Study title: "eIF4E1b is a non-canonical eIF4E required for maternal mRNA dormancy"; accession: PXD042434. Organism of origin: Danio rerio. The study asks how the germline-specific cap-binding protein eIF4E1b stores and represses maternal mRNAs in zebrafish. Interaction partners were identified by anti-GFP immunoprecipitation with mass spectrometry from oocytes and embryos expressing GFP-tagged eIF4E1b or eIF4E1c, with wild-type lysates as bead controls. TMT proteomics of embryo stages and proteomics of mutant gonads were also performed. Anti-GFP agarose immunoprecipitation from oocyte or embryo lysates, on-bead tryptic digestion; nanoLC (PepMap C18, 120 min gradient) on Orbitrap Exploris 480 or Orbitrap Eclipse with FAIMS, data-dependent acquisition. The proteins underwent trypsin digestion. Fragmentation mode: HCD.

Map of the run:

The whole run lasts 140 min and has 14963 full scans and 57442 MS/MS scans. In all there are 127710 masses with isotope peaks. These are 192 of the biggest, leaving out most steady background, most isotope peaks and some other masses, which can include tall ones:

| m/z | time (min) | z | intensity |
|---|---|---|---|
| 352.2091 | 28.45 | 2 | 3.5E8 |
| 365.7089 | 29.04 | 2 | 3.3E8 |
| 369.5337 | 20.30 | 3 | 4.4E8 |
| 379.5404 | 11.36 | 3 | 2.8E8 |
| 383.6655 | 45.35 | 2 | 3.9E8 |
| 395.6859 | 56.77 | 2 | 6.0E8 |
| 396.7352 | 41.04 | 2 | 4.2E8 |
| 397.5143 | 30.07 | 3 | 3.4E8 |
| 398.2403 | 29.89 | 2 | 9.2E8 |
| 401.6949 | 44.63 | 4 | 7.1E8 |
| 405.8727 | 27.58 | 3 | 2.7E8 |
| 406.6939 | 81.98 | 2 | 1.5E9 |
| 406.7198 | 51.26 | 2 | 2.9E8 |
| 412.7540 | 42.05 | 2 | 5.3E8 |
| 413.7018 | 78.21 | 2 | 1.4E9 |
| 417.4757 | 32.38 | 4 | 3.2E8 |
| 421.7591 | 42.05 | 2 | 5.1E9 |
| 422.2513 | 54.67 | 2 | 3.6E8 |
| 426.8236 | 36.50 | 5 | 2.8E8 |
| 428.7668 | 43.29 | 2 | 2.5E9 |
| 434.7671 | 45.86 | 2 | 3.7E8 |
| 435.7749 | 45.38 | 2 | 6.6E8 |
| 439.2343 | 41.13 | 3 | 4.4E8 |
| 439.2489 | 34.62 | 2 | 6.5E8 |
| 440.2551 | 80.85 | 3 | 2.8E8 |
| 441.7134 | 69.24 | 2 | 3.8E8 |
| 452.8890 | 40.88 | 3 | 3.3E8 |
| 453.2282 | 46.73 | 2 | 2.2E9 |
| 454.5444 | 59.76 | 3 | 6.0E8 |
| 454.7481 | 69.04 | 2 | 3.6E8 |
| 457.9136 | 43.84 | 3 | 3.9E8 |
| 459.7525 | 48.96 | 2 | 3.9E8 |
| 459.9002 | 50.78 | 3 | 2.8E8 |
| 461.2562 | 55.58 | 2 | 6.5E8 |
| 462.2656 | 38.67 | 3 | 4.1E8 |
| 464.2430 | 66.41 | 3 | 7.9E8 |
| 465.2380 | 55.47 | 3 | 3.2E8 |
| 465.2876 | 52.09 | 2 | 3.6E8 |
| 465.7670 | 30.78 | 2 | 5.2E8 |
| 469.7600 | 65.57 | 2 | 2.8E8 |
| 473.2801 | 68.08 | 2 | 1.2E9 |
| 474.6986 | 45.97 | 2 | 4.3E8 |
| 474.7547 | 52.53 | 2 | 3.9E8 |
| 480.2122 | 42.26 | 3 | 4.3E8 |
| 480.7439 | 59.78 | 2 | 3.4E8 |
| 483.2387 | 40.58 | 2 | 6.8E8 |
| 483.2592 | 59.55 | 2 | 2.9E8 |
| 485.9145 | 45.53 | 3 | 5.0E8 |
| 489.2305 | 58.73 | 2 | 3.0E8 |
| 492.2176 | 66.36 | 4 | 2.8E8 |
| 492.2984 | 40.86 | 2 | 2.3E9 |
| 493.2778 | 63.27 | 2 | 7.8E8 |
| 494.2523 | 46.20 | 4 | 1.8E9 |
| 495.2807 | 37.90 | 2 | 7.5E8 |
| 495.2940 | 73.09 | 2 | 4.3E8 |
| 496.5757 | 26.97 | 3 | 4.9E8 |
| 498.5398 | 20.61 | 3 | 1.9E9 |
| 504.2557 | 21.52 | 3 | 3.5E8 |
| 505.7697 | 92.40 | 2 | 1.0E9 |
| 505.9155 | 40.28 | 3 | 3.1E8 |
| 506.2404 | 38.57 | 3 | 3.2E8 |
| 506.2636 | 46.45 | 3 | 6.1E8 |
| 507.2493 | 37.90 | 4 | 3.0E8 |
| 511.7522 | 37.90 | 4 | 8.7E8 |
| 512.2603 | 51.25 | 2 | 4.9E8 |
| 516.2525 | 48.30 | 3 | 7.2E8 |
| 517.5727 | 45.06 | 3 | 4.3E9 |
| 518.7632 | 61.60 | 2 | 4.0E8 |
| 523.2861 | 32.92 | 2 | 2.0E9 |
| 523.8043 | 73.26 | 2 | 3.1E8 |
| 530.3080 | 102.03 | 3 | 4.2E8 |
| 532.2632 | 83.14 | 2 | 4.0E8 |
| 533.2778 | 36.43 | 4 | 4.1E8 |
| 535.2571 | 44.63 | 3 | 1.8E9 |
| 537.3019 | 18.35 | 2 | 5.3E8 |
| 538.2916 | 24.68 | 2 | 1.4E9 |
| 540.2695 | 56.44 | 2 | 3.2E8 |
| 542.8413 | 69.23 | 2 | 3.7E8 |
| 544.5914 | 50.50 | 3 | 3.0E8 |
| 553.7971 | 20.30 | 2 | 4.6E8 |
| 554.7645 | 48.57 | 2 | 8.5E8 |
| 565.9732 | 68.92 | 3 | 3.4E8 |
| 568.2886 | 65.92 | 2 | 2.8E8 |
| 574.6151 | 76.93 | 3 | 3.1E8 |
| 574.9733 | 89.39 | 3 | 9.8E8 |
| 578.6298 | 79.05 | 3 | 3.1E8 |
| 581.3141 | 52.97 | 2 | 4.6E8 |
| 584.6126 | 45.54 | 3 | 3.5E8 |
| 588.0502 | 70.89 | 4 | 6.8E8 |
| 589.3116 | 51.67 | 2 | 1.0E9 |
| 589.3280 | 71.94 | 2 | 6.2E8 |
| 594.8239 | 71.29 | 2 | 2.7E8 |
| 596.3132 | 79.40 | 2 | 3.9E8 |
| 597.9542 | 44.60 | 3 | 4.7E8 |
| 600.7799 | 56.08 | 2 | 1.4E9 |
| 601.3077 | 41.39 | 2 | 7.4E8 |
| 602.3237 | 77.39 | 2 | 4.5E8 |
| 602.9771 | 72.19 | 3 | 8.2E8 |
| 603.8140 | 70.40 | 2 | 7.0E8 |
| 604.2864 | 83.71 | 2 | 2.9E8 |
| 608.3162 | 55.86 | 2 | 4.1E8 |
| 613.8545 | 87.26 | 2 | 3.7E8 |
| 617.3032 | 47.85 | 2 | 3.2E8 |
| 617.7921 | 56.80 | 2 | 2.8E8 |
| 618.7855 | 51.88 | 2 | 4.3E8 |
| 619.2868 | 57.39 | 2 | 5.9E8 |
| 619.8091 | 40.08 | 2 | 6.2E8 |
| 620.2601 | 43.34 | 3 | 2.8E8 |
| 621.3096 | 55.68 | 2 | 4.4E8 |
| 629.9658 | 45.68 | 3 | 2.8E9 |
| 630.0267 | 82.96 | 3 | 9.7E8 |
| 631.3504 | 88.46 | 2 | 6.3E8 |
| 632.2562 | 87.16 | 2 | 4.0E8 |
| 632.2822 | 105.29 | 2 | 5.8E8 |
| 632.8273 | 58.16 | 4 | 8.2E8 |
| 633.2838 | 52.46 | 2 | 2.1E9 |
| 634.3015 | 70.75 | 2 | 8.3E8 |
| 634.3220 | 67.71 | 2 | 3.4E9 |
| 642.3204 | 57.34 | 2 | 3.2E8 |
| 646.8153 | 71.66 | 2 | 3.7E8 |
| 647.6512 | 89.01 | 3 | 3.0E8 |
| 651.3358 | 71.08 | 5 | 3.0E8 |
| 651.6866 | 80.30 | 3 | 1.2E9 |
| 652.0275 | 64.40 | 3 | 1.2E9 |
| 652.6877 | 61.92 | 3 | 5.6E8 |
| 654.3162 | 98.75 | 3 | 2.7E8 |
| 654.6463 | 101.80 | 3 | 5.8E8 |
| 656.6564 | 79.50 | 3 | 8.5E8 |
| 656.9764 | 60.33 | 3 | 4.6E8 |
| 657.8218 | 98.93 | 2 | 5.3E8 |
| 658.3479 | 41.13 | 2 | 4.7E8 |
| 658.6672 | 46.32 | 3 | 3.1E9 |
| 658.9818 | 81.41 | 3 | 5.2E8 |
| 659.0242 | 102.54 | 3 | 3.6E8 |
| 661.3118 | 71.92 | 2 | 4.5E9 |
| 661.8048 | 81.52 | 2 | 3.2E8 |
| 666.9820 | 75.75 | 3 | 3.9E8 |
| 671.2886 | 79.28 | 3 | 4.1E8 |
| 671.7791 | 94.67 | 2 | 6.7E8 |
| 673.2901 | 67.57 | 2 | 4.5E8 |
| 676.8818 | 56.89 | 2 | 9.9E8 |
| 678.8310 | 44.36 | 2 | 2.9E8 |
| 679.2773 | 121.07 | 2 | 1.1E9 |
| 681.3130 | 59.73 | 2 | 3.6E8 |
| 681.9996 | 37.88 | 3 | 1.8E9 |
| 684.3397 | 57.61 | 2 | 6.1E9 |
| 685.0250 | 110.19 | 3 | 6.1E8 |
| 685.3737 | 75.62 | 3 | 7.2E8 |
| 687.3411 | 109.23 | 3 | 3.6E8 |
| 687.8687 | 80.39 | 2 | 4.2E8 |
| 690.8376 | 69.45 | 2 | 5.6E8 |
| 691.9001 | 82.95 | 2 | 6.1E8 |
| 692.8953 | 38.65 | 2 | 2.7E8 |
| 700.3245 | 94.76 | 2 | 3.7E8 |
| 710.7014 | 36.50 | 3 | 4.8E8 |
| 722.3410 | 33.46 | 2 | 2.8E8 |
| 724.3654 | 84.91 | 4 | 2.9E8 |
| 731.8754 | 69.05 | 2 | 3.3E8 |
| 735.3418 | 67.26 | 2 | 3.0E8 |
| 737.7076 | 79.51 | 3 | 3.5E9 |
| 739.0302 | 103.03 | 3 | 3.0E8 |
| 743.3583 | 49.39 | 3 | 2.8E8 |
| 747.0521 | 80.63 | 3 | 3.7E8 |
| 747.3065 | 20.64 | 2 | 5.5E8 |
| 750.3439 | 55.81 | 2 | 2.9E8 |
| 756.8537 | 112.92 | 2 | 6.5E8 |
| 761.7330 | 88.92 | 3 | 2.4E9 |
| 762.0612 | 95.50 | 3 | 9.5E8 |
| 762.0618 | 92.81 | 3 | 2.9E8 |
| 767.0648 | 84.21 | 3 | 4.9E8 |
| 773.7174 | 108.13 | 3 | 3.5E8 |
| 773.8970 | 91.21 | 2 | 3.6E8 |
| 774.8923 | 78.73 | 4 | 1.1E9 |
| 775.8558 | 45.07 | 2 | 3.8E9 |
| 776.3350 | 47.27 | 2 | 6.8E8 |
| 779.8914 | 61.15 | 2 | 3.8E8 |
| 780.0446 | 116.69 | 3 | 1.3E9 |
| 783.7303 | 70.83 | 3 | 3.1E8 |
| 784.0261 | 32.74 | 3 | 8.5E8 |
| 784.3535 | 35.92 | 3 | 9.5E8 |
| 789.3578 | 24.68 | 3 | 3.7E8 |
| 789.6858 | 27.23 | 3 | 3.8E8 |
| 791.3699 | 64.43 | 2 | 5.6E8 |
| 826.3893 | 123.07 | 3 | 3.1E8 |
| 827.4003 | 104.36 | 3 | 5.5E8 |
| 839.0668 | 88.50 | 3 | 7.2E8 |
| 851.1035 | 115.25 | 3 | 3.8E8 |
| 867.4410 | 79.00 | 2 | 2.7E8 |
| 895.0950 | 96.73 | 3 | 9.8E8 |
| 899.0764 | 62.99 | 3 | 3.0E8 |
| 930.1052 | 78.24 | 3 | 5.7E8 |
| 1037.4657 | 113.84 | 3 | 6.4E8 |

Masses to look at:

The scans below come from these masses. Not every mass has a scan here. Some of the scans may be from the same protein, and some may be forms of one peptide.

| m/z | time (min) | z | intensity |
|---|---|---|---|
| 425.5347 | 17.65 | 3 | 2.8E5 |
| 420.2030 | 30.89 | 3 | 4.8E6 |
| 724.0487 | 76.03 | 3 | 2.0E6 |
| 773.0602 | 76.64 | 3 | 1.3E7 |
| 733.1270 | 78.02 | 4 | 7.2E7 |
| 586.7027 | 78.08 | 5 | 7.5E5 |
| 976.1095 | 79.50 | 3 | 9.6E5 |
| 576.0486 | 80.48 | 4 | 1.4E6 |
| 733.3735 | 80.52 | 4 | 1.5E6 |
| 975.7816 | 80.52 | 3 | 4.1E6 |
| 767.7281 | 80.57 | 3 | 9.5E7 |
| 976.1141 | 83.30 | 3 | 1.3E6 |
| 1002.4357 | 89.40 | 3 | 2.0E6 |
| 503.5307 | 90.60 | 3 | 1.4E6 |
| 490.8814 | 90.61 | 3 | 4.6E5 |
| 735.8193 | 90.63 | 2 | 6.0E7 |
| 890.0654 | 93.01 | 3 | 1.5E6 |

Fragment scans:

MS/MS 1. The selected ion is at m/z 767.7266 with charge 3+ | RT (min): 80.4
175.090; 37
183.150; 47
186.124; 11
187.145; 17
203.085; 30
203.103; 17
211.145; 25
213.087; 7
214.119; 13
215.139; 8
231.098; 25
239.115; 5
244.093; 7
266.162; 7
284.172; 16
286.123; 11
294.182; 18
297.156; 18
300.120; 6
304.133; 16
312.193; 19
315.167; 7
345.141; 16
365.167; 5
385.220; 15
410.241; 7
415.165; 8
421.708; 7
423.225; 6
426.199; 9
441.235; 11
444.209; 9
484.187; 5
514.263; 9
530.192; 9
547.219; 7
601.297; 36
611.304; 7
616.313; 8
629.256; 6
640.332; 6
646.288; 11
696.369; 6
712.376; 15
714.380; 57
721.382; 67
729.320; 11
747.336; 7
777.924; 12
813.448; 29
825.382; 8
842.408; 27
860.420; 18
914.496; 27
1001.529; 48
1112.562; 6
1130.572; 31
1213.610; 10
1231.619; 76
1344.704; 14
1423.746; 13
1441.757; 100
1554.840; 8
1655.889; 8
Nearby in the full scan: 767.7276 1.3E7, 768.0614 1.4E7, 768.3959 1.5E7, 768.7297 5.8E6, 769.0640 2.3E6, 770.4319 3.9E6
Fragment assignments: 175.090 (a2), 183.150 (internal LP-CO), 186.124 (internal NV-CO), 187.145 (internal TL-CO), 203.085 (b2), 203.103 (internal TE-CO), 211.145 (internal LP), 213.087 (internal TE-H2O), 214.119 (internal NV), 215.139 (internal TL), 231.098 (internal TE), 239.115 (internal TH), 244.093 (internal EN), 266.162 (y2-H2O), 284.172 (y2), 286.123 (b3-H2O), 294.182 (internal TLP-H2O), 297.156 (internal NVT-H2O), 304.133 (b3), 312.193 (internal TLP), 315.167 (internal NVT), 345.141 (internal TEN), 385.220 (y3), 415.165 (b4-H2O), 441.235 (internal PITE), 444.209 (internal TENV), 514.263 (y4), 530.192 (b5-NH3), 547.219 (b5), 601.297 (y5), 616.313 (y11^2), 629.256 (b6-NH3), 646.288 (b6), 696.369 (y6-H2O), 712.376 (y13-H2O^2), 714.380 (y6), 721.382 (y13^2), 729.320 (b7-H2O), 747.336 (b7), 777.924 (y14^2), 813.448 (y7), 842.408 (b8-H2O), 860.420 (b8), 914.496 (y8), 1001.529 (y9), 1112.562 (y10-H2O), 1130.572 (y10), 1213.610 (y11-H2O), 1231.619 (y11), 1344.704 (y12), 1423.746 (y13-H2O), 1441.757 (y13), 1554.840 (y14), 1655.889 (y15)
First choice: MATENVTLPITESTVLSETHK
Probability correct: 0.99
Source protein: Tudor domain-containing 6 (tdrd6, F1R237)

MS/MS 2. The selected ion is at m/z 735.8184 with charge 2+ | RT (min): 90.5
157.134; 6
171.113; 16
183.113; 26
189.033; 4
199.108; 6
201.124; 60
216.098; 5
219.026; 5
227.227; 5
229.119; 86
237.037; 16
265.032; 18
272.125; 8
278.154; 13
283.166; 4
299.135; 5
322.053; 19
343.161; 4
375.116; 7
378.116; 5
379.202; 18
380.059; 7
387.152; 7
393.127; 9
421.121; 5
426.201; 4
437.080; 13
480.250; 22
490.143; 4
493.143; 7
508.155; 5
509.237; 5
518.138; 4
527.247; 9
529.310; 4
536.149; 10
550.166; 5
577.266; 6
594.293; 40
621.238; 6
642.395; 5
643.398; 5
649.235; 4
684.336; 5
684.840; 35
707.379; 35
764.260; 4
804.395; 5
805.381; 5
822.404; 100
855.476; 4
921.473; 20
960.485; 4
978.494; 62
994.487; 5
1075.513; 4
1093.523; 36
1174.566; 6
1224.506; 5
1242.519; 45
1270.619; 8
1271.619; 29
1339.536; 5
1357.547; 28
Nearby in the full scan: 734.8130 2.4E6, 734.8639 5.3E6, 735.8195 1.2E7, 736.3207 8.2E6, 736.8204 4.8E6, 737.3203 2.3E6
Fragment assignments: 201.124 (a2), 216.098 (internal NT), 229.119 (b2), 237.037 (internal DC[+45.9877]-CO), 265.032 (internal DC[+45.9877]), 272.125 (internal DGV), 278.154 (y2), 322.053 (internal C[+45.9877]DG), 343.161 (internal DIN), 378.116 (b3), 379.202 (y3), 380.059 (internal DC[+45.9877]D), 387.152 (internal DGVD), 421.121 (internal C[+45.9877]DGV), 437.080 (internal DC[+45.9877]DG), 480.250 (y4), 493.143 (b4), 550.166 (b5), 577.266 (y5-NH3), 594.293 (y5), 621.238 (a6), 649.235 (b6), 707.379 (y6), 764.260 (b7), 804.395 (y7-H2O), 805.381 (y7-NH3), 822.404 (y7), 921.473 (y8), 960.485 (y9-H2O), 978.494 (y9), 1075.513 (y10-H2O), 1093.523 (y10), 1224.506 (y11-H2O), 1242.519 (y11), 1339.536 (y12-H2O), 1357.547 (y12)
First choice: LDC[+45.9877]DGVDINTTMK
Probability correct: 0.90
Source protein: Tudor domain-containing 6 (tdrd6, F1R237)

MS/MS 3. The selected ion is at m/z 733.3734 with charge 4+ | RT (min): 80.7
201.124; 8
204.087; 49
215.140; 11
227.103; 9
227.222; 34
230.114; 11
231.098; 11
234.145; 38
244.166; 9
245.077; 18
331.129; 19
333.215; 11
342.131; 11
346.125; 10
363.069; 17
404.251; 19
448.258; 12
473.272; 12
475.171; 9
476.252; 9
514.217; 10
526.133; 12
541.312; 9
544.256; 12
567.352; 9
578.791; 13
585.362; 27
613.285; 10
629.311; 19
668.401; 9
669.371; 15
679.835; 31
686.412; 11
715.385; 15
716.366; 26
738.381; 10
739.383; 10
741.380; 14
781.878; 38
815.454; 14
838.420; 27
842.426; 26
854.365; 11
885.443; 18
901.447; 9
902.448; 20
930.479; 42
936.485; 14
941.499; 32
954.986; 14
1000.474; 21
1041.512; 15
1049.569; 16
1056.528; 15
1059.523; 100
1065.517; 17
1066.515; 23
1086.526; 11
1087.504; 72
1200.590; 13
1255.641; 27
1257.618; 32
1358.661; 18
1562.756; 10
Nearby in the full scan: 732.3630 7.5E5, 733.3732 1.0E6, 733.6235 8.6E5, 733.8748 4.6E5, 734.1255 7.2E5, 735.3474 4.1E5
Fragment assignments: 201.124 (internal LS), 215.140 (internal TI), 227.103 (internal EP), 231.098 (internal ET), 234.145 (y2), 245.077 (internal ED), 333.215 (y3), 342.131 (internal DEP), 346.125 (internal TED), 404.251 (y4), 475.171 (internal TEDE), 541.312 (y5), 544.256 (y10^2), 567.352 (b5-H2O), 578.791 (b10^2), 585.362 (b5), 629.311 (y12^2), 668.401 (b6-H2O), 669.371 (y6), 679.835 (y13^2), 686.412 (b6), 781.878 (y15^2), 815.454 (b7), 838.420 (y16^2), 885.443 (y8), 930.479 (b8), 936.485 (y18^2), 1000.474 (y9), 1041.512 (b9-H2O), 1059.523 (b9), 1087.504 (y10), 1200.590 (y11), 1255.641 (b11), 1257.618 (y12), 1358.661 (y13), 1562.756 (y15)
First choice: KLETITEDEPVLGFTGLSDTN(deam)QHAVSK
Probability correct: 0.95
Source protein: Tudor domain-containing 6 (tdrd6, F1R237)

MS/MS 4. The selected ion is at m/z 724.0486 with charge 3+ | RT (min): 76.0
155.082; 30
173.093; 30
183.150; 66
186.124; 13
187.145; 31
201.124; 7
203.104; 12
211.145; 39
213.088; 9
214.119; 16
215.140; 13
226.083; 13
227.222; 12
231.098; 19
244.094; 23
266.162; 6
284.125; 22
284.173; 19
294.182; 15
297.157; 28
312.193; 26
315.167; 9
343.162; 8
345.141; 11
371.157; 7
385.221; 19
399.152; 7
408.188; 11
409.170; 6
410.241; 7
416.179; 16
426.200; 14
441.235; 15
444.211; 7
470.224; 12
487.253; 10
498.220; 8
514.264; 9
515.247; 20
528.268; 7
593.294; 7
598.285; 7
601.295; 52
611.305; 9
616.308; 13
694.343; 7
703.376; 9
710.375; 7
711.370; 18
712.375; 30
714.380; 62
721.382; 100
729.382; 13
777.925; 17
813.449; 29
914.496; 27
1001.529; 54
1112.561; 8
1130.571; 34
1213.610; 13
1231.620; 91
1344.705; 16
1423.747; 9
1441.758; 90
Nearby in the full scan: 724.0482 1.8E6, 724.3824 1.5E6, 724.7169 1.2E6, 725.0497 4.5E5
Compared with scan 1, the neutral mass is about 131.03 Da lighter. Recurring here: that scan's y9, y10, y11, y11^2, y12, y13, y13^2 and y14^2. Shifted by that mass: that scan's b5 to 416.179 (b4 here), b6 to 515.247 (b5 here), b8 to 729.382 (b7 here).
Fragment assignments: 155.082 (b2-H2O), 173.093 (b2), 183.150 (internal LP-CO), 186.124 (internal NV-CO), 187.145 (internal TL-CO), 201.124 (internal VT), 203.104 (internal TE-CO), 211.145 (internal LP), 213.088 (internal TE-H2O), 214.119 (internal NV), 215.140 (internal TL), 226.083 (internal EN-H2O), 231.098 (internal TE), 244.094 (internal EN), 266.162 (y2-H2O), 284.125 (b3-H2O), 284.173 (y2), 294.182 (internal TLP-H2O), 297.157 (internal NVT-H2O), 312.193 (internal TLP), 315.167 (internal NVT), 343.162 (internal ENV), 345.141 (internal TEN), 385.221 (y3), 399.152 (b4-NH3), 416.179 (b4), 441.235 (internal PITE), 444.211 (internal TENV), 487.253 (a5), 498.220 (b5-NH3), 514.264 (y4), 515.247 (b5), 528.268 (internal PITES), 598.285 (b6-H2O), 601.295 (y5), 616.308 (y11^2), 711.370 (b7-H2O), 712.375 (y13-H2O^2), 714.380 (y6), 721.382 (y13^2), 729.382 (b7), 777.925 (y14^2), 813.449 (y7), 914.496 (y8), 1001.529 (y9), 1112.561 (y10-H2O), 1130.571 (y10), 1213.610 (y11-H2O), 1231.620 (y11), 1344.705 (y12), 1423.747 (y13-H2O), 1441.758 (y13)
First choice: ATENVTLPITESTVLSETHK
Probability correct: 0.99
Source protein: Tudor domain-containing 6 (tdrd6, F1R237)

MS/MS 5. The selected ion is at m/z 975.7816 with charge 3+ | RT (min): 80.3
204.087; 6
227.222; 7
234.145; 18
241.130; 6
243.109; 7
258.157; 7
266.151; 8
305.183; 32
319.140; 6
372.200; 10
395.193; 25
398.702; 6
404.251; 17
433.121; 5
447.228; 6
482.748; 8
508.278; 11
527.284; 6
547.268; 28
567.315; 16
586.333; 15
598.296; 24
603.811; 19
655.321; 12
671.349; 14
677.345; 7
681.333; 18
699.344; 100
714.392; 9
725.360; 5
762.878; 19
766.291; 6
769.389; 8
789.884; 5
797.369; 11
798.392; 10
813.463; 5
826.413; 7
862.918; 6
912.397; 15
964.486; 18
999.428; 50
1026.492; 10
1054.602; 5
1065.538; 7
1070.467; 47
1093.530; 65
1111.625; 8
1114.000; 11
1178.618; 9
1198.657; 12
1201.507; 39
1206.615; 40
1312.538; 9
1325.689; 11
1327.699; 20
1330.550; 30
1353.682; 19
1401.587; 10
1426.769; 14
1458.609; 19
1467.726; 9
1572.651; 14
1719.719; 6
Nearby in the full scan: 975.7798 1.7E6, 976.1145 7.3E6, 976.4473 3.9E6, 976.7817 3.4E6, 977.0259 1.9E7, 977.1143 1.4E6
Fragment assignments: 234.145 (y2), 241.130 (b2-NH3), 243.109 (internal NGA), 258.157 (b2), 266.151 (internal PPA), 305.183 (y3), 319.140 (internal FNG), 372.200 (b3), 395.193 (internal PPAE), 398.702 (b7^2), 404.251 (y4), 433.121 (internal SDDD), 447.228 (b8^2), 482.748 (b9^2), 508.278 (internal PPAEL), 547.268 (b10^2), 567.315 (y5), 598.296 (b5), 603.811 (b11^2), 671.349 (a6), 677.345 (b12^2), 681.333 (b6-H2O), 699.344 (b6), 725.360 (b13-H2O^2), 762.878 (b14^2), 789.884 (b15-NH3^2), 797.369 (y7), 798.392 (b15^2), 862.918 (b16^2), 912.397 (y8), 964.486 (b9), 999.428 (y9), 1065.538 (a10), 1070.467 (y10), 1093.530 (b10), 1114.000 (y21^2), 1178.618 (a11), 1201.507 (y11), 1206.615 (b11), 1312.538 (y12-H2O), 1325.689 (a12), 1330.550 (y12), 1353.682 (b12), 1401.587 (y13), 1458.609 (y14), 1467.726 (b13), 1572.651 (y15), 1719.719 (y16)
First choice: TRNPETPPAELFNGAEMASDDDYVASK
Probability correct: 0.99
Source protein: Tudor domain-containing 6 (tdrd6, F1R237)

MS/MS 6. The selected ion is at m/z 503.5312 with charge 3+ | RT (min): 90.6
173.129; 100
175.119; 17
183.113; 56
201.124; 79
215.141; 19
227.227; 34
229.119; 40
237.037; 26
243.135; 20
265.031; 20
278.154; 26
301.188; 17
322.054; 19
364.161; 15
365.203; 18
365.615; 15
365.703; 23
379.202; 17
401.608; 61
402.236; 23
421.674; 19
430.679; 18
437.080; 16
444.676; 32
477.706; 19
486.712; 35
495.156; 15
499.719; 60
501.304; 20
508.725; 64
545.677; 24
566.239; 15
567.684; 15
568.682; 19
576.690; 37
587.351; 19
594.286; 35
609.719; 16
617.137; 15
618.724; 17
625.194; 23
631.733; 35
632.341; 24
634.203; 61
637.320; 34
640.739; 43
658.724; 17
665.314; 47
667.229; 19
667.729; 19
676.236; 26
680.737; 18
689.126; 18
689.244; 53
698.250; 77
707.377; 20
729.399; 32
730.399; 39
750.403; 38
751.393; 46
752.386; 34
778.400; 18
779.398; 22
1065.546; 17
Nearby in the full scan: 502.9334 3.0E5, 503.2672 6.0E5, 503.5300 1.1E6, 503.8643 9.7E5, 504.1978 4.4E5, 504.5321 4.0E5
Fragment assignments: 201.124 (a2), 229.119 (b2), 278.154 (y2), 322.054 (internal C[+45.9877]DG), 379.202 (y3), 421.674 (y7-H2O^2), 430.679 (y7^2), 437.080 (internal DC[+45.9877]DG), 499.719 (y9-H2O^2), 508.725 (y9^2), 566.239 (y10^2), 631.733 (y11-H2O^2), 640.739 (y11^2), 689.244 (y12-H2O^2), 698.250 (y12^2), 707.377 (y6)
First choice: LDC(mmts)DGVDINTTMK plus a calcium ion in place of two protons (+37.947 Da), site not determined
Probability correct: 0.40
Next best: something else - 0.60
Source protein: Tudor domain-containing 6 (tdrd6, F1R237), if the peptide is right

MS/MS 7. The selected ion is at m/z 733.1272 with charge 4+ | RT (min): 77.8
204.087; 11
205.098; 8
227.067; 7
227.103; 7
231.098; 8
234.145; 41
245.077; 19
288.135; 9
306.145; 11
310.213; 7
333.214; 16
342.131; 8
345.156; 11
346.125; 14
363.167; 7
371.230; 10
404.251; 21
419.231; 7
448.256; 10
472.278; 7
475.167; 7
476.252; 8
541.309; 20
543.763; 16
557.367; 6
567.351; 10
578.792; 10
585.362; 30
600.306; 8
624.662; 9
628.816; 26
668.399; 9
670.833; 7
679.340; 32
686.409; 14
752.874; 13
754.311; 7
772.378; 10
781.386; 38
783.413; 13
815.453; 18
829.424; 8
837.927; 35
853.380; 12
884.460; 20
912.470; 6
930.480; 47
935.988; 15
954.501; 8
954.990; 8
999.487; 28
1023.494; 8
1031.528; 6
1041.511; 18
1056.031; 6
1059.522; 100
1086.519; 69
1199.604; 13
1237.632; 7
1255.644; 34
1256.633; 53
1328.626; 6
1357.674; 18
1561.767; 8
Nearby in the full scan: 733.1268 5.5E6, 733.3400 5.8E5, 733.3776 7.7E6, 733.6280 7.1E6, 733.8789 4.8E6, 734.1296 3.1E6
Relative to scan 3, this peptide measures about 0.98 Da lighter. Shared peaks include scan 3's b8, b9, b10^2, b11, y2, y3, y4 and y5. Shifted by that mass, divided by the ion's charge: scan 3's y8 to 884.460, y9 to 999.487, y10 to 1086.519, y10^2 to 543.763, y11 to 1199.604.
Fragment assignments: 205.098 (internal GF), 227.067 (internal ED-H2O), 227.103 (internal EP), 231.098 (internal ET), 234.145 (y2), 245.077 (internal ED), 288.135 (internal GFT-H2O), 306.145 (internal GFT), 310.213 (internal PVL), 333.214 (y3), 342.131 (internal DEP), 346.125 (internal TED), 363.167 (internal GFTG), 371.230 (b3), 404.251 (y4), 419.231 (internal LGFT), 472.278 (b4), 475.167 (internal TEDE), 541.309 (y5), 543.763 (y10^2), 557.367 (a5), 567.351 (b5-H2O), 578.792 (b10^2), 585.362 (b5), 600.306 (y11^2), 628.816 (y12^2), 668.399 (b6-H2O), 670.833 (y13-NH3^2), 679.340 (y13^2), 686.409 (b6), 752.874 (y14^2), 772.378 (y15-H2O^2), 781.386 (y15^2), 783.413 (y7), 815.453 (b7), 837.927 (y16^2), 884.460 (y8), 912.470 (b8-H2O), 930.480 (b8), 935.988 (y18^2), 999.487 (y9), 1031.528 (a9), 1041.511 (b9-H2O), 1059.522 (b9), 1086.519 (y10), 1199.604 (y11), 1237.632 (b11-H2O), 1255.644 (b11), 1256.633 (y12), 1357.674 (y13), 1561.767 (y15)
First choice: KLETITEDEPVLGFTGLSDTNQHAVSK
Probability correct: 0.99
Source protein: Tudor domain-containing 6 (tdrd6, F1R237)

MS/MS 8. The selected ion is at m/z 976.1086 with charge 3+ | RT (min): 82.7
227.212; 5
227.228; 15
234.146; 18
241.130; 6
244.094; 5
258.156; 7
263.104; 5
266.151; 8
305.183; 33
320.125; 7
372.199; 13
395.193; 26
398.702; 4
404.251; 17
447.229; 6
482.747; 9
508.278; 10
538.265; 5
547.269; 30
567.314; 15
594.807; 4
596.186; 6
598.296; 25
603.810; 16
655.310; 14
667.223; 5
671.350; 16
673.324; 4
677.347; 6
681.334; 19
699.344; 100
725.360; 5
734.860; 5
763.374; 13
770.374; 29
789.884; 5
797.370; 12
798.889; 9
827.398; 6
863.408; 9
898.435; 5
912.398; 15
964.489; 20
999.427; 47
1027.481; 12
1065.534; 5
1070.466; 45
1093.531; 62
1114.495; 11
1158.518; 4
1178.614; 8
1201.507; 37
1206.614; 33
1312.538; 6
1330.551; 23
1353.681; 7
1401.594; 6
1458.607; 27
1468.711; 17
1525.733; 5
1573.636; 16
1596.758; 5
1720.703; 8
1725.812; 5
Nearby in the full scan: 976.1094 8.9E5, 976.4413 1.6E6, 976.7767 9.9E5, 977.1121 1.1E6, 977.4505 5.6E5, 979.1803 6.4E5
Compared with scan 5, the neutral mass is about 0.98 Da heavier. Recurring here: scan 5's y7, y8, y9, y10, y11, y12, y13 and y14. Moved by the same mass, divided by the ion's charge: scan 5's b13 to 1468.711, b14^2 to 763.374, b15^2 to 798.889, b16^2 to 863.408, y15 to 1573.636.
Fragment assignments: 234.146 (y2), 241.130 (b2-NH3), 244.094 (internal N(deam)GA), 258.156 (b2), 263.104 (internal FN(deam)), 266.151 (internal PPA), 305.183 (y3), 320.125 (internal FN(deam)G), 372.199 (b3), 395.193 (internal PPAE), 398.702 (b7^2), 404.251 (y4), 447.229 (b8^2), 482.747 (b9^2), 508.278 (internal PPAEL), 538.265 (b10-H2O^2), 547.269 (b10^2), 567.314 (y5), 594.807 (b11-H2O^2), 598.296 (b5), 603.810 (b11^2), 671.350 (a6), 673.324 (internal PAELFN(deam)), 677.347 (b12^2), 681.334 (b6-H2O), 699.344 (b6), 734.860 (b13^2), 763.374 (b14^2), 789.884 (b15-H2O^2), 797.370 (y7), 798.889 (b15^2), 863.408 (b16^2), 912.398 (y8), 964.489 (b9), 999.427 (y9), 1065.534 (a10), 1070.466 (y10), 1093.531 (b10), 1114.495 (y21^2), 1178.614 (a11), 1201.507 (y11), 1206.614 (b11), 1312.538 (y12-H2O), 1330.551 (y12), 1353.681 (b12), 1401.594 (y13), 1458.607 (y14), 1468.711 (b13), 1525.733 (b14), 1573.636 (y15), 1596.758 (b15), 1720.703 (y16), 1725.812 (b16)
First choice: TRNPETPPAELFN(deam)GAEMASDDDYVASK
Probability correct: 0.99
Source protein: Tudor domain-containing 6 (tdrd6, F1R237)

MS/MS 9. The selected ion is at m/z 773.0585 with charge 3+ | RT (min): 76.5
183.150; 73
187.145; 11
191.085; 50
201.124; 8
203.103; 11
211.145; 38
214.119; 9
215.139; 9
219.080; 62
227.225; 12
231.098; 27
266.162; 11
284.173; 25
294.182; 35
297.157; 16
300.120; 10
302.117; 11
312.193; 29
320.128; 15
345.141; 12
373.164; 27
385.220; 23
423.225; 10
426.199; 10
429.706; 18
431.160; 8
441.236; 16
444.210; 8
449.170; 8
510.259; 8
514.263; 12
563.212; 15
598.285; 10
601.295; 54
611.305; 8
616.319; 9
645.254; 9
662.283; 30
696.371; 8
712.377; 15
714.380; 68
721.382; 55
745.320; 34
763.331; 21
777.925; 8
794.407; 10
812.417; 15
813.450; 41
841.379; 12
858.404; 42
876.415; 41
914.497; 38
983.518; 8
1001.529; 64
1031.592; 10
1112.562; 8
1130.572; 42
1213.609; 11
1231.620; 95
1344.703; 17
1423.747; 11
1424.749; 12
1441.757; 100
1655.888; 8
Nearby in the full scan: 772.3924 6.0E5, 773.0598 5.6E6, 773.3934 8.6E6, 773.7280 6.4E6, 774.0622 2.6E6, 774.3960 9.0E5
Compared with scan 1, this peptide measures about 16.00 Da heavier. The peaks in common include scan 1's y10, y11, y11^2, y12, y13, y13^2, y14^2 and y15. Shifted by that mass: scan 1's b2 to 219.080, b3 to 320.128, b5 to 563.212, b6 to 662.283, b7 to 763.331.
Fragment assignments: 183.150 (internal LP-CO), 187.145 (internal TL-CO), 191.085 (a2), 201.124 (internal VT), 203.103 (internal TE-CO), 211.145 (internal LP), 214.119 (internal NV), 215.139 (internal TL), 219.080 (b2), 231.098 (internal TE), 266.162 (y2-H2O), 284.173 (y2), 294.182 (internal TLP-H2O), 302.117 (b3-H2O), 312.193 (internal TLP), 320.128 (b3), 345.141 (internal TEN), 385.220 (y3), 431.160 (b4-H2O), 441.236 (internal PITE), 444.210 (internal TENV), 449.170 (b4), 514.263 (y4), 563.212 (b5), 598.285 (b6-CH4SO), 601.295 (y5), 616.319 (y11^2), 645.254 (b6-NH3), 662.283 (b6), 696.371 (y6-H2O), 712.377 (y13-H2O^2), 714.380 (y6), 721.382 (y13^2), 745.320 (b7-H2O), 763.331 (b7), 777.925 (y14^2), 812.417 (b8-CH4SO), 813.450 (y7), 858.404 (b8-H2O), 876.415 (b8), 914.497 (y8), 983.518 (y9-H2O), 1001.529 (y9), 1112.562 (y10-H2O), 1130.572 (y10), 1213.609 (y11-H2O), 1231.620 (y11), 1344.703 (y12), 1423.747 (y13-H2O), 1424.749 (y13-H2O 13C), 1441.757 (y13), 1655.888 (y15)
First choice: M(ox)ATENVTLPITESTVLSETHK
Probability correct: 0.99
Source protein: Tudor domain-containing 6 (tdrd6, F1R237)

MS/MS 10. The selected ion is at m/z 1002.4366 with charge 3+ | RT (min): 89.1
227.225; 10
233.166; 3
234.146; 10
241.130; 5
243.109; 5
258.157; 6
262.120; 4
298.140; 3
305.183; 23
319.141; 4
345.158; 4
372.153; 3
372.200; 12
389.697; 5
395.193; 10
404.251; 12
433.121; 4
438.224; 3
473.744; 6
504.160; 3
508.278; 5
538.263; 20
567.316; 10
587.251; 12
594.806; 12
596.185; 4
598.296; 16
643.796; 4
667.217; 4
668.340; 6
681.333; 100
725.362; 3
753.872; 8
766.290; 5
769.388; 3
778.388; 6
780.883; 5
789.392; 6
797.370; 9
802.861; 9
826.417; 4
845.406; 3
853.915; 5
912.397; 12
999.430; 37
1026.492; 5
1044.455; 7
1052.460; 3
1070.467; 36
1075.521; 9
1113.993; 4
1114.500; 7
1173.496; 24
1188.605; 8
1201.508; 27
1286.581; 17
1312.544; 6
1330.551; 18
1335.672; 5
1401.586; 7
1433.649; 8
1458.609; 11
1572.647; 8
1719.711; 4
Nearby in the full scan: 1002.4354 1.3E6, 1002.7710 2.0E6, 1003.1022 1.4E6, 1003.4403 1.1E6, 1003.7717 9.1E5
Against scan 5, the neutral mass is about 79.96 Da heavier. Recurring here: that scan's y10, y11, y12, y13, y14, y15, y16 and y21^2. Moved by the same mass, divided by the ion's charge: scan 5's b9 to 1044.455, b10 to 1173.496, b10^2 to 587.251, b11 to 1286.581, b11^2 to 643.796.
Fragment assignments: 234.146 (y2), 241.130 (b2-NH3), 243.109 (internal NGA), 258.157 (b2), 262.120 (internal FN), 298.140 (internal PAE), 305.183 (y3), 319.141 (internal FNG), 372.153 (internal NGAE), 372.200 (b3), 389.697 (b7-H3PO4^2), 395.193 (internal PPAE), 404.251 (y4), 433.121 (internal SDDD), 438.224 (b8-H3PO4^2), 473.744 (b9-H3PO4^2), 508.278 (internal PPAEL), 538.263 (b10-H3PO4^2), 567.316 (y5), 587.251 (b10^2), 594.806 (b11-H3PO4^2), 598.296 (b5), 643.796 (b11^2), 668.340 (b12-H3PO4^2), 681.333 (b6-H3PO4), 725.362 (b13-H3PO4^2), 753.872 (b14-H3PO4^2), 778.388 (b7-H3PO4), 789.392 (b15-H3PO4^2), 797.370 (y7), 802.861 (b14^2), 853.915 (b16-H3PO4^2), 912.397 (y8), 999.430 (y9), 1044.455 (b9), 1052.460 (y10-H2O), 1070.467 (y10), 1075.521 (b10-H3PO4), 1113.993 (y21^2), 1114.500 (y21^2 13C), 1173.496 (b10), 1188.605 (b11-H3PO4), 1201.508 (y11), 1286.581 (b11), 1312.544 (y12-H2O), 1330.551 (y12), 1335.672 (b12-H3PO4), 1401.586 (y13), 1433.649 (b12), 1458.609 (y14), 1572.647 (y15), 1719.711 (y16)
First choice: TRNPET(ph)PPAELFNGAEMASDDDYVASK
Probability correct: 0.99
Source protein: Tudor domain-containing 6 (tdrd6, F1R237)

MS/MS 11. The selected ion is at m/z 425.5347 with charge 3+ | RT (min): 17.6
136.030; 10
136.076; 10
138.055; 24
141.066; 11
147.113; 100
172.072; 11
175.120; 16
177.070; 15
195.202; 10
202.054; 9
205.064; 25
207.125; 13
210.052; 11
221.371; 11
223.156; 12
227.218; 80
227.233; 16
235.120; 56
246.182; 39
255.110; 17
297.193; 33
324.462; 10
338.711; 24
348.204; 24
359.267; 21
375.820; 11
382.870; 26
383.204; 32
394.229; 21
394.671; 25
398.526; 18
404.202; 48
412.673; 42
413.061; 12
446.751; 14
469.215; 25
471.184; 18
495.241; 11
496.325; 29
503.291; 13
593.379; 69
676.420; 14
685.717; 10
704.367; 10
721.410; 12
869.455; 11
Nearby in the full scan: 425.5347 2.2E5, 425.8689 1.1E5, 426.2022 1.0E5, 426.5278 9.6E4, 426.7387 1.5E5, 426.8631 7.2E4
Fragment assignments: 141.066 (b2-CH4SO), 147.113 (y1), 177.070 (a2), 205.064 (b2), 246.182 (y2), 255.110 (b3-CH4SO), 297.193 (y5^2), 348.204 (internal PHI), 359.267 (y3), 404.202 (parent-CH4SO^3), 471.184 (b5-CH4SO), 495.241 (internal M(ox)PHI), 496.325 (y4), 593.379 (y5), 676.420 (y6-CH4SO), 869.455 (y7)
First choice: M(ox)GNSEM(ox)PHIVK
Probability correct: 0.99
Source protein: Tudor domain-containing 6 (tdrd6, F1R237)

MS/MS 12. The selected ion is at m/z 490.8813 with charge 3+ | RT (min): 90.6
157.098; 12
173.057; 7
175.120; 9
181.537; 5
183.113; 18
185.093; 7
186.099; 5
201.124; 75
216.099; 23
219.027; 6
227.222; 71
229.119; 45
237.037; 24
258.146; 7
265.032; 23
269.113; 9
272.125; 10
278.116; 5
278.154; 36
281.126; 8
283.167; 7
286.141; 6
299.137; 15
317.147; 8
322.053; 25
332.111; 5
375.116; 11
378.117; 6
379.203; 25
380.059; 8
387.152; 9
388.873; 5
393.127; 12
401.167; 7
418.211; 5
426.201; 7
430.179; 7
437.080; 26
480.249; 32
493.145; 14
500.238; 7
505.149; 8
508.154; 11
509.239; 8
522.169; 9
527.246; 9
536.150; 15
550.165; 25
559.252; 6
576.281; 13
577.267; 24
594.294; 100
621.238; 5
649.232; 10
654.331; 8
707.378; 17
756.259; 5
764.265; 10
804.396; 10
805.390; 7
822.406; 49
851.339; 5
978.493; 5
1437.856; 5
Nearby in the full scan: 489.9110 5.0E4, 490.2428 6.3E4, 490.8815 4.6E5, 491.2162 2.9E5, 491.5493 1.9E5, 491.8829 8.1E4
The same neutral mass as scan 2, at another charge and at about the same time. Recurring here: scan 2's b7, y2, y3, y4, y5, y6, y7 and y9.
Fragment assignments: 157.098 (internal GV), 173.057 (internal DG), 201.124 (a2), 216.099 (internal NT), 229.119 (b2), 237.037 (internal DC[+45.9877]-CO), 265.032 (internal DC[+45.9877]), 272.125 (internal DGV), 278.154 (y2), 299.137 (internal NTT-H2O), 317.147 (internal NTT), 322.053 (internal C[+45.9877]DG), 378.117 (b3), 379.203 (y3), 380.059 (internal DC[+45.9877]D), 387.152 (internal DGVD), 437.080 (internal DC[+45.9877]DG), 480.249 (y4), 493.145 (b4), 522.169 (a5), 550.165 (b5), 576.281 (y5-H2O), 577.267 (y5-NH3), 594.294 (y5), 621.238 (a6), 649.232 (b6), 707.378 (y6), 764.265 (b7), 804.396 (y7-H2O), 822.406 (y7), 978.493 (y9)
First choice: LDC[+45.9877]DGVDINTTMK
Probability correct: 0.90
Source protein: Tudor domain-containing 6 (tdrd6, F1R237)

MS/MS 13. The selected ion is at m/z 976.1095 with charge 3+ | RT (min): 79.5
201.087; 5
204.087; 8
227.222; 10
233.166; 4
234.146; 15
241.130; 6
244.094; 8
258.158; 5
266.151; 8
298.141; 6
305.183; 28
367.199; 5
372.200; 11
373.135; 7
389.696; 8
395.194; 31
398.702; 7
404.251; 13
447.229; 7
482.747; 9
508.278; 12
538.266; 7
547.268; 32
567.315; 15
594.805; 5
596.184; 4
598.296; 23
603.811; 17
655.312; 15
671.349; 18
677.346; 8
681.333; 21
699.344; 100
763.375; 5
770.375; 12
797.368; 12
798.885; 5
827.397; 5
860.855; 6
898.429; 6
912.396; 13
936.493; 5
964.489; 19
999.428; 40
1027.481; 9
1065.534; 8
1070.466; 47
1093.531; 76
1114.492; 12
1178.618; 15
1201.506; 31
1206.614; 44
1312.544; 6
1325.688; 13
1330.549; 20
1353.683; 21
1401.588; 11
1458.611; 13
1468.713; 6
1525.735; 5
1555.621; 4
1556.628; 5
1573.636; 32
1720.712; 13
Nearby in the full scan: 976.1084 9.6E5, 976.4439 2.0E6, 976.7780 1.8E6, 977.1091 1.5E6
Same precursor as scan 8, but 3 min earlier. Shared peaks include scan 8's y10, y11, y12, y13, y14, y15, y16 and y21^2.
Fragment assignments: 201.087 (internal AE), 234.146 (y2), 241.130 (b2-NH3), 244.094 (internal N(deam)GA), 258.158 (b2), 266.151 (internal PPA), 298.141 (internal PAE), 305.183 (y3), 367.199 (internal TPPA), 372.200 (b3), 373.135 (internal N(deam)GAE), 389.696 (b7-H2O^2), 395.194 (internal PPAE), 398.702 (b7^2), 404.251 (y4), 447.229 (b8^2), 482.747 (b9^2), 508.278 (internal PPAEL), 538.266 (b10-H2O^2), 547.268 (b10^2), 567.315 (y5), 594.805 (b11-H2O^2), 598.296 (b5), 603.811 (b11^2), 671.349 (a6), 677.346 (b12^2), 681.333 (b6-H2O), 699.344 (b6), 763.375 (b14^2), 797.368 (y7), 798.885 (b15^2), 860.855 (y16^2), 912.396 (y8), 936.493 (a9), 964.489 (b9), 999.428 (y9), 1065.534 (a10), 1070.466 (y10), 1093.531 (b10), 1114.492 (y21^2), 1178.618 (a11), 1201.506 (y11), 1206.614 (b11), 1312.544 (y12-H2O), 1325.688 (a12), 1330.549 (y12), 1353.683 (b12), 1401.588 (y13), 1458.611 (y14), 1468.713 (b13), 1525.735 (b14), 1555.621 (y15-H2O), 1556.628 (y15-H2O 13C), 1573.636 (y15), 1720.712 (y16)
First choice: TRNPETPPAELFN(deam)GAEMASDDDYVASK
Probability correct: 0.99
Source protein: Tudor domain-containing 6 (tdrd6, F1R237)

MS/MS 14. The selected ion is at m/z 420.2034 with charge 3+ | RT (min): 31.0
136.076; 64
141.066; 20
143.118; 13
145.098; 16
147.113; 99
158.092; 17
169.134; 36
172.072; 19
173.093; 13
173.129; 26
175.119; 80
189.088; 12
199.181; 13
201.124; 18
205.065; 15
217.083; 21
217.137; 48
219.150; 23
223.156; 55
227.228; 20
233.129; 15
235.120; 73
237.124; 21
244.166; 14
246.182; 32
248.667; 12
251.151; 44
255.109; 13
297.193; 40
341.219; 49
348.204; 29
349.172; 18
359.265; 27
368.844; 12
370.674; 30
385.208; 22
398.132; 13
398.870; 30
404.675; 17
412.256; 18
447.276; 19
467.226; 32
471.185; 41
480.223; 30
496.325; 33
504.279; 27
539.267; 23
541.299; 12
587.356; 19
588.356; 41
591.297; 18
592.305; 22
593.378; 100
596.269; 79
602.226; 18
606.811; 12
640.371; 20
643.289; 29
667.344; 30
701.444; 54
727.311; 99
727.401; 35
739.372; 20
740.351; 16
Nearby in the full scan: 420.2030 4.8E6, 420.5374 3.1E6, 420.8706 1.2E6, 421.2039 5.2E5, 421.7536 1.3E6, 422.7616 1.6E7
Relative to scan 11, this peptide measures about 15.99 Da lighter. Recurring here: scan 11's b2, y1, y2, y3, y4, y5 and y5^2.
Fragment assignments: 141.066 (b2-CH4SO), 147.113 (y1), 205.065 (b2), 246.182 (y2), 248.667 (y4^2), 255.109 (b3-CH4SO), 297.193 (y5^2), 359.265 (y3), 398.870 (parent-CH4SO^3), 471.185 (b5-CH4SO), 496.325 (y4), 593.378 (y5), 602.226 (b6-CH4SO)
First choice: M(ox)GNSEMPHIVK
Probability correct: 0.80
Next best: MGNSEM(ox)PHIVK - 0.20
Source protein: Tudor domain-containing 6 (tdrd6, F1R237)

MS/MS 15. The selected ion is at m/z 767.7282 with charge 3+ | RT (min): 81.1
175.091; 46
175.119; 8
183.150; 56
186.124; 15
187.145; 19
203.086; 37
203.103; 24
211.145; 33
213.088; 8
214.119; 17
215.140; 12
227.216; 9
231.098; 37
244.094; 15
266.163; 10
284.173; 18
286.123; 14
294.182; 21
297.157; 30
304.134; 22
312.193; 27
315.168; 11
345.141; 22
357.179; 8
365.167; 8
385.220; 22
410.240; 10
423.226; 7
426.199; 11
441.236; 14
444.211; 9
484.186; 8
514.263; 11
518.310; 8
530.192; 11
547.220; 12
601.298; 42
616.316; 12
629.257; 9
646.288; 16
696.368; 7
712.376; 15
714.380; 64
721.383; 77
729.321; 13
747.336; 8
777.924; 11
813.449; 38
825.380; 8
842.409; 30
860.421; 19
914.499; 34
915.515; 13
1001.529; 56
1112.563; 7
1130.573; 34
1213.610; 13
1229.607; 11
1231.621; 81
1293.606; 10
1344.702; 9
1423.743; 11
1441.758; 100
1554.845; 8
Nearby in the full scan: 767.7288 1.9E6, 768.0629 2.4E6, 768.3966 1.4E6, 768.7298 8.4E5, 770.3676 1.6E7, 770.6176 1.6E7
The same precursor as scan 1. Shared peaks include that scan's y10, y11, y11^2, y12, y13, y13^2, y14 and y14^2.
Fragment assignments: 175.091 (a2), 183.150 (internal LP-CO), 186.124 (internal NV-CO), 187.145 (internal TL-CO), 203.086 (b2), 203.103 (internal TE-CO), 211.145 (internal LP), 213.088 (internal TE-H2O), 214.119 (internal NV), 215.140 (internal TL), 231.098 (internal TE), 244.094 (internal EN), 266.163 (y2-H2O), 284.173 (y2), 286.123 (b3-H2O), 294.182 (internal TLP-H2O), 297.157 (internal NVT-H2O), 304.134 (b3), 312.193 (internal TLP), 315.168 (internal NVT), 345.141 (internal TEN), 385.220 (y3), 441.236 (internal PITE), 444.211 (internal TENV), 514.263 (y4), 530.192 (b5-NH3), 547.220 (b5), 601.298 (y5), 616.316 (y11^2), 629.257 (b6-NH3), 646.288 (b6), 696.368 (y6-H2O), 712.376 (y13-H2O^2), 714.380 (y6), 721.383 (y13^2), 729.321 (b7-H2O), 747.336 (b7), 777.924 (y14^2), 813.449 (y7), 842.409 (b8-H2O), 860.421 (b8), 914.499 (y8), 1001.529 (y9), 1112.563 (y10-H2O), 1130.573 (y10), 1213.610 (y11-H2O), 1231.621 (y11), 1344.702 (y12), 1423.743 (y13-H2O), 1441.758 (y13), 1554.845 (y14)
First choice: MATENVTLPITESTVLSETHK
Probability correct: 0.99
Source protein: Tudor domain-containing 6 (tdrd6, F1R237)

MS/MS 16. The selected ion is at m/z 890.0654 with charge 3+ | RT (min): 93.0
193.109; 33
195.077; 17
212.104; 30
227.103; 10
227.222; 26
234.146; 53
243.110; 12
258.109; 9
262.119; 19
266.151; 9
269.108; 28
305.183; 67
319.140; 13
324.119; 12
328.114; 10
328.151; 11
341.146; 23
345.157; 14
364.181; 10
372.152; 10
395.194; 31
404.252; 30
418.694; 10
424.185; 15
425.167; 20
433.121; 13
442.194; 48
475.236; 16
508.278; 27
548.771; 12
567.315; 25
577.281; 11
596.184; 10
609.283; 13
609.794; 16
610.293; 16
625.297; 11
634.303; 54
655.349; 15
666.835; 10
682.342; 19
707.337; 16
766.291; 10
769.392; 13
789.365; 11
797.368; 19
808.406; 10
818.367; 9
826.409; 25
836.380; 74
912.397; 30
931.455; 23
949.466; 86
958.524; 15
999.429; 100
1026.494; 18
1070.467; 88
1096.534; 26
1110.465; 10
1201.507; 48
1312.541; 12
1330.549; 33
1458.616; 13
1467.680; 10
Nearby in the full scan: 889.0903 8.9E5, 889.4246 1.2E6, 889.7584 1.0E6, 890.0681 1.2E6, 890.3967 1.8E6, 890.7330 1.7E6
Relative to scan 5, this peptide measures about 257.15 Da lighter. Recurring here: scan 5's y5, y7, y8, y9, y10, y11, y12 and y14. Shifted by that mass: that scan's b5 to 341.146 (b3 here), b6 to 442.194 (b4 here), b9 to 707.337 (b7 here), b10 to 836.380 (b8 here), b11 to 949.466 (b9 here).
Fragment assignments: 195.077 (b2-NH3), 212.104 (b2), 227.103 (internal PE), 234.146 (y2), 243.110 (internal NGA), 258.109 (internal GAE), 262.119 (internal FN), 266.151 (internal PPA), 305.183 (y3), 319.140 (internal FNG), 324.119 (b3-NH3), 328.151 (internal PET), 341.146 (b3), 372.152 (internal NGAE), 395.194 (internal PPAE), 404.252 (y4), 424.185 (b4-H2O), 425.167 (b4-NH3), 433.121 (internal SDDD), 442.194 (b4), 508.278 (internal PPAEL), 567.315 (y5), 655.349 (internal PPAELF), 682.342 (y6), 707.337 (b7), 797.368 (y7), 818.367 (b8-H2O), 836.380 (b8), 912.397 (y8), 931.455 (b9-H2O), 949.466 (b9), 999.429 (y9), 1070.467 (y10), 1096.534 (b10), 1201.507 (y11), 1312.541 (y12-H2O), 1330.549 (y12), 1458.616 (y14), 1467.680 (b14)
First choice: NPETPPAELFNGAEMASDDDYVASK
Probability correct: 0.98
Source protein: Tudor domain-containing 6 (tdrd6, F1R237)

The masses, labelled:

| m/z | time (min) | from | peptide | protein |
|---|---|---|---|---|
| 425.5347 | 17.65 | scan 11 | M(ox)GNSEM(ox)PHIVK | tdrd6 |
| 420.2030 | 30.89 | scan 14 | M(ox)GNSEMPHIVK (site uncertain) | tdrd6 |
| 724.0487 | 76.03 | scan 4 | ATENVTLPITESTVLSETHK | tdrd6 |
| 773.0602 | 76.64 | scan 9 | M(ox)ATENVTLPITESTVLSETHK | tdrd6 |
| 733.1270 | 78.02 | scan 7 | KLETITEDEPVLGFTGLSDTNQHAVSK | tdrd6 |
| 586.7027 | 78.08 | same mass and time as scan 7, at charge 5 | KLETITEDEPVLGFTGLSDTNQHAVSK | tdrd6 |
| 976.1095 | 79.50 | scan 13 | TRNPETPPAELFN(deam)GAEMASDDDYVASK | tdrd6 |
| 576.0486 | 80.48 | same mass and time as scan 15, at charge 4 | MATENVTLPITESTVLSETHK | tdrd6 |
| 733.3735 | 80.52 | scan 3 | KLETITEDEPVLGFTGLSDTN(deam)QHAVSK | tdrd6 |
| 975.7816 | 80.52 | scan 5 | TRNPETPPAELFNGAEMASDDDYVASK | tdrd6 |
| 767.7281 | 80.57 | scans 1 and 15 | MATENVTLPITESTVLSETHK | tdrd6 |
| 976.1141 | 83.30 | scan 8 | TRNPETPPAELFN(deam)GAEMASDDDYVASK | tdrd6 |
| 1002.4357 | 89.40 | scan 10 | TRNPET(ph)PPAELFNGAEMASDDDYVASK | tdrd6 |
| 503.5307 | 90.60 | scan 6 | LDC(mmts)DGVDINTTMK with a calcium ion in place of two protons (+37.947 Da) (unlocalised) (only a guess) | tdrd6, if the peptide is right |
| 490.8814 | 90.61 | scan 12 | LDC[+45.9877]DGVDINTTMK | tdrd6 |
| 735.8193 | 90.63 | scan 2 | LDC[+45.9877]DGVDINTTMK | tdrd6 |
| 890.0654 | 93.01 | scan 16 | NPETPPAELFNGAEMASDDDYVASK | tdrd6 |

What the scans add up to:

- Scans 1, 2, 3, 4, 5, 7, 8, 9, 10, 11, 12, 13, 14, 15 and 16: 7 peptides of Tudor domain-containing 6 (tdrd6, F1R237). These scans cover residues 1586-1609, 1614-1640 and 1692-1739 of its 2117 residues. Scan 6 may belong here too.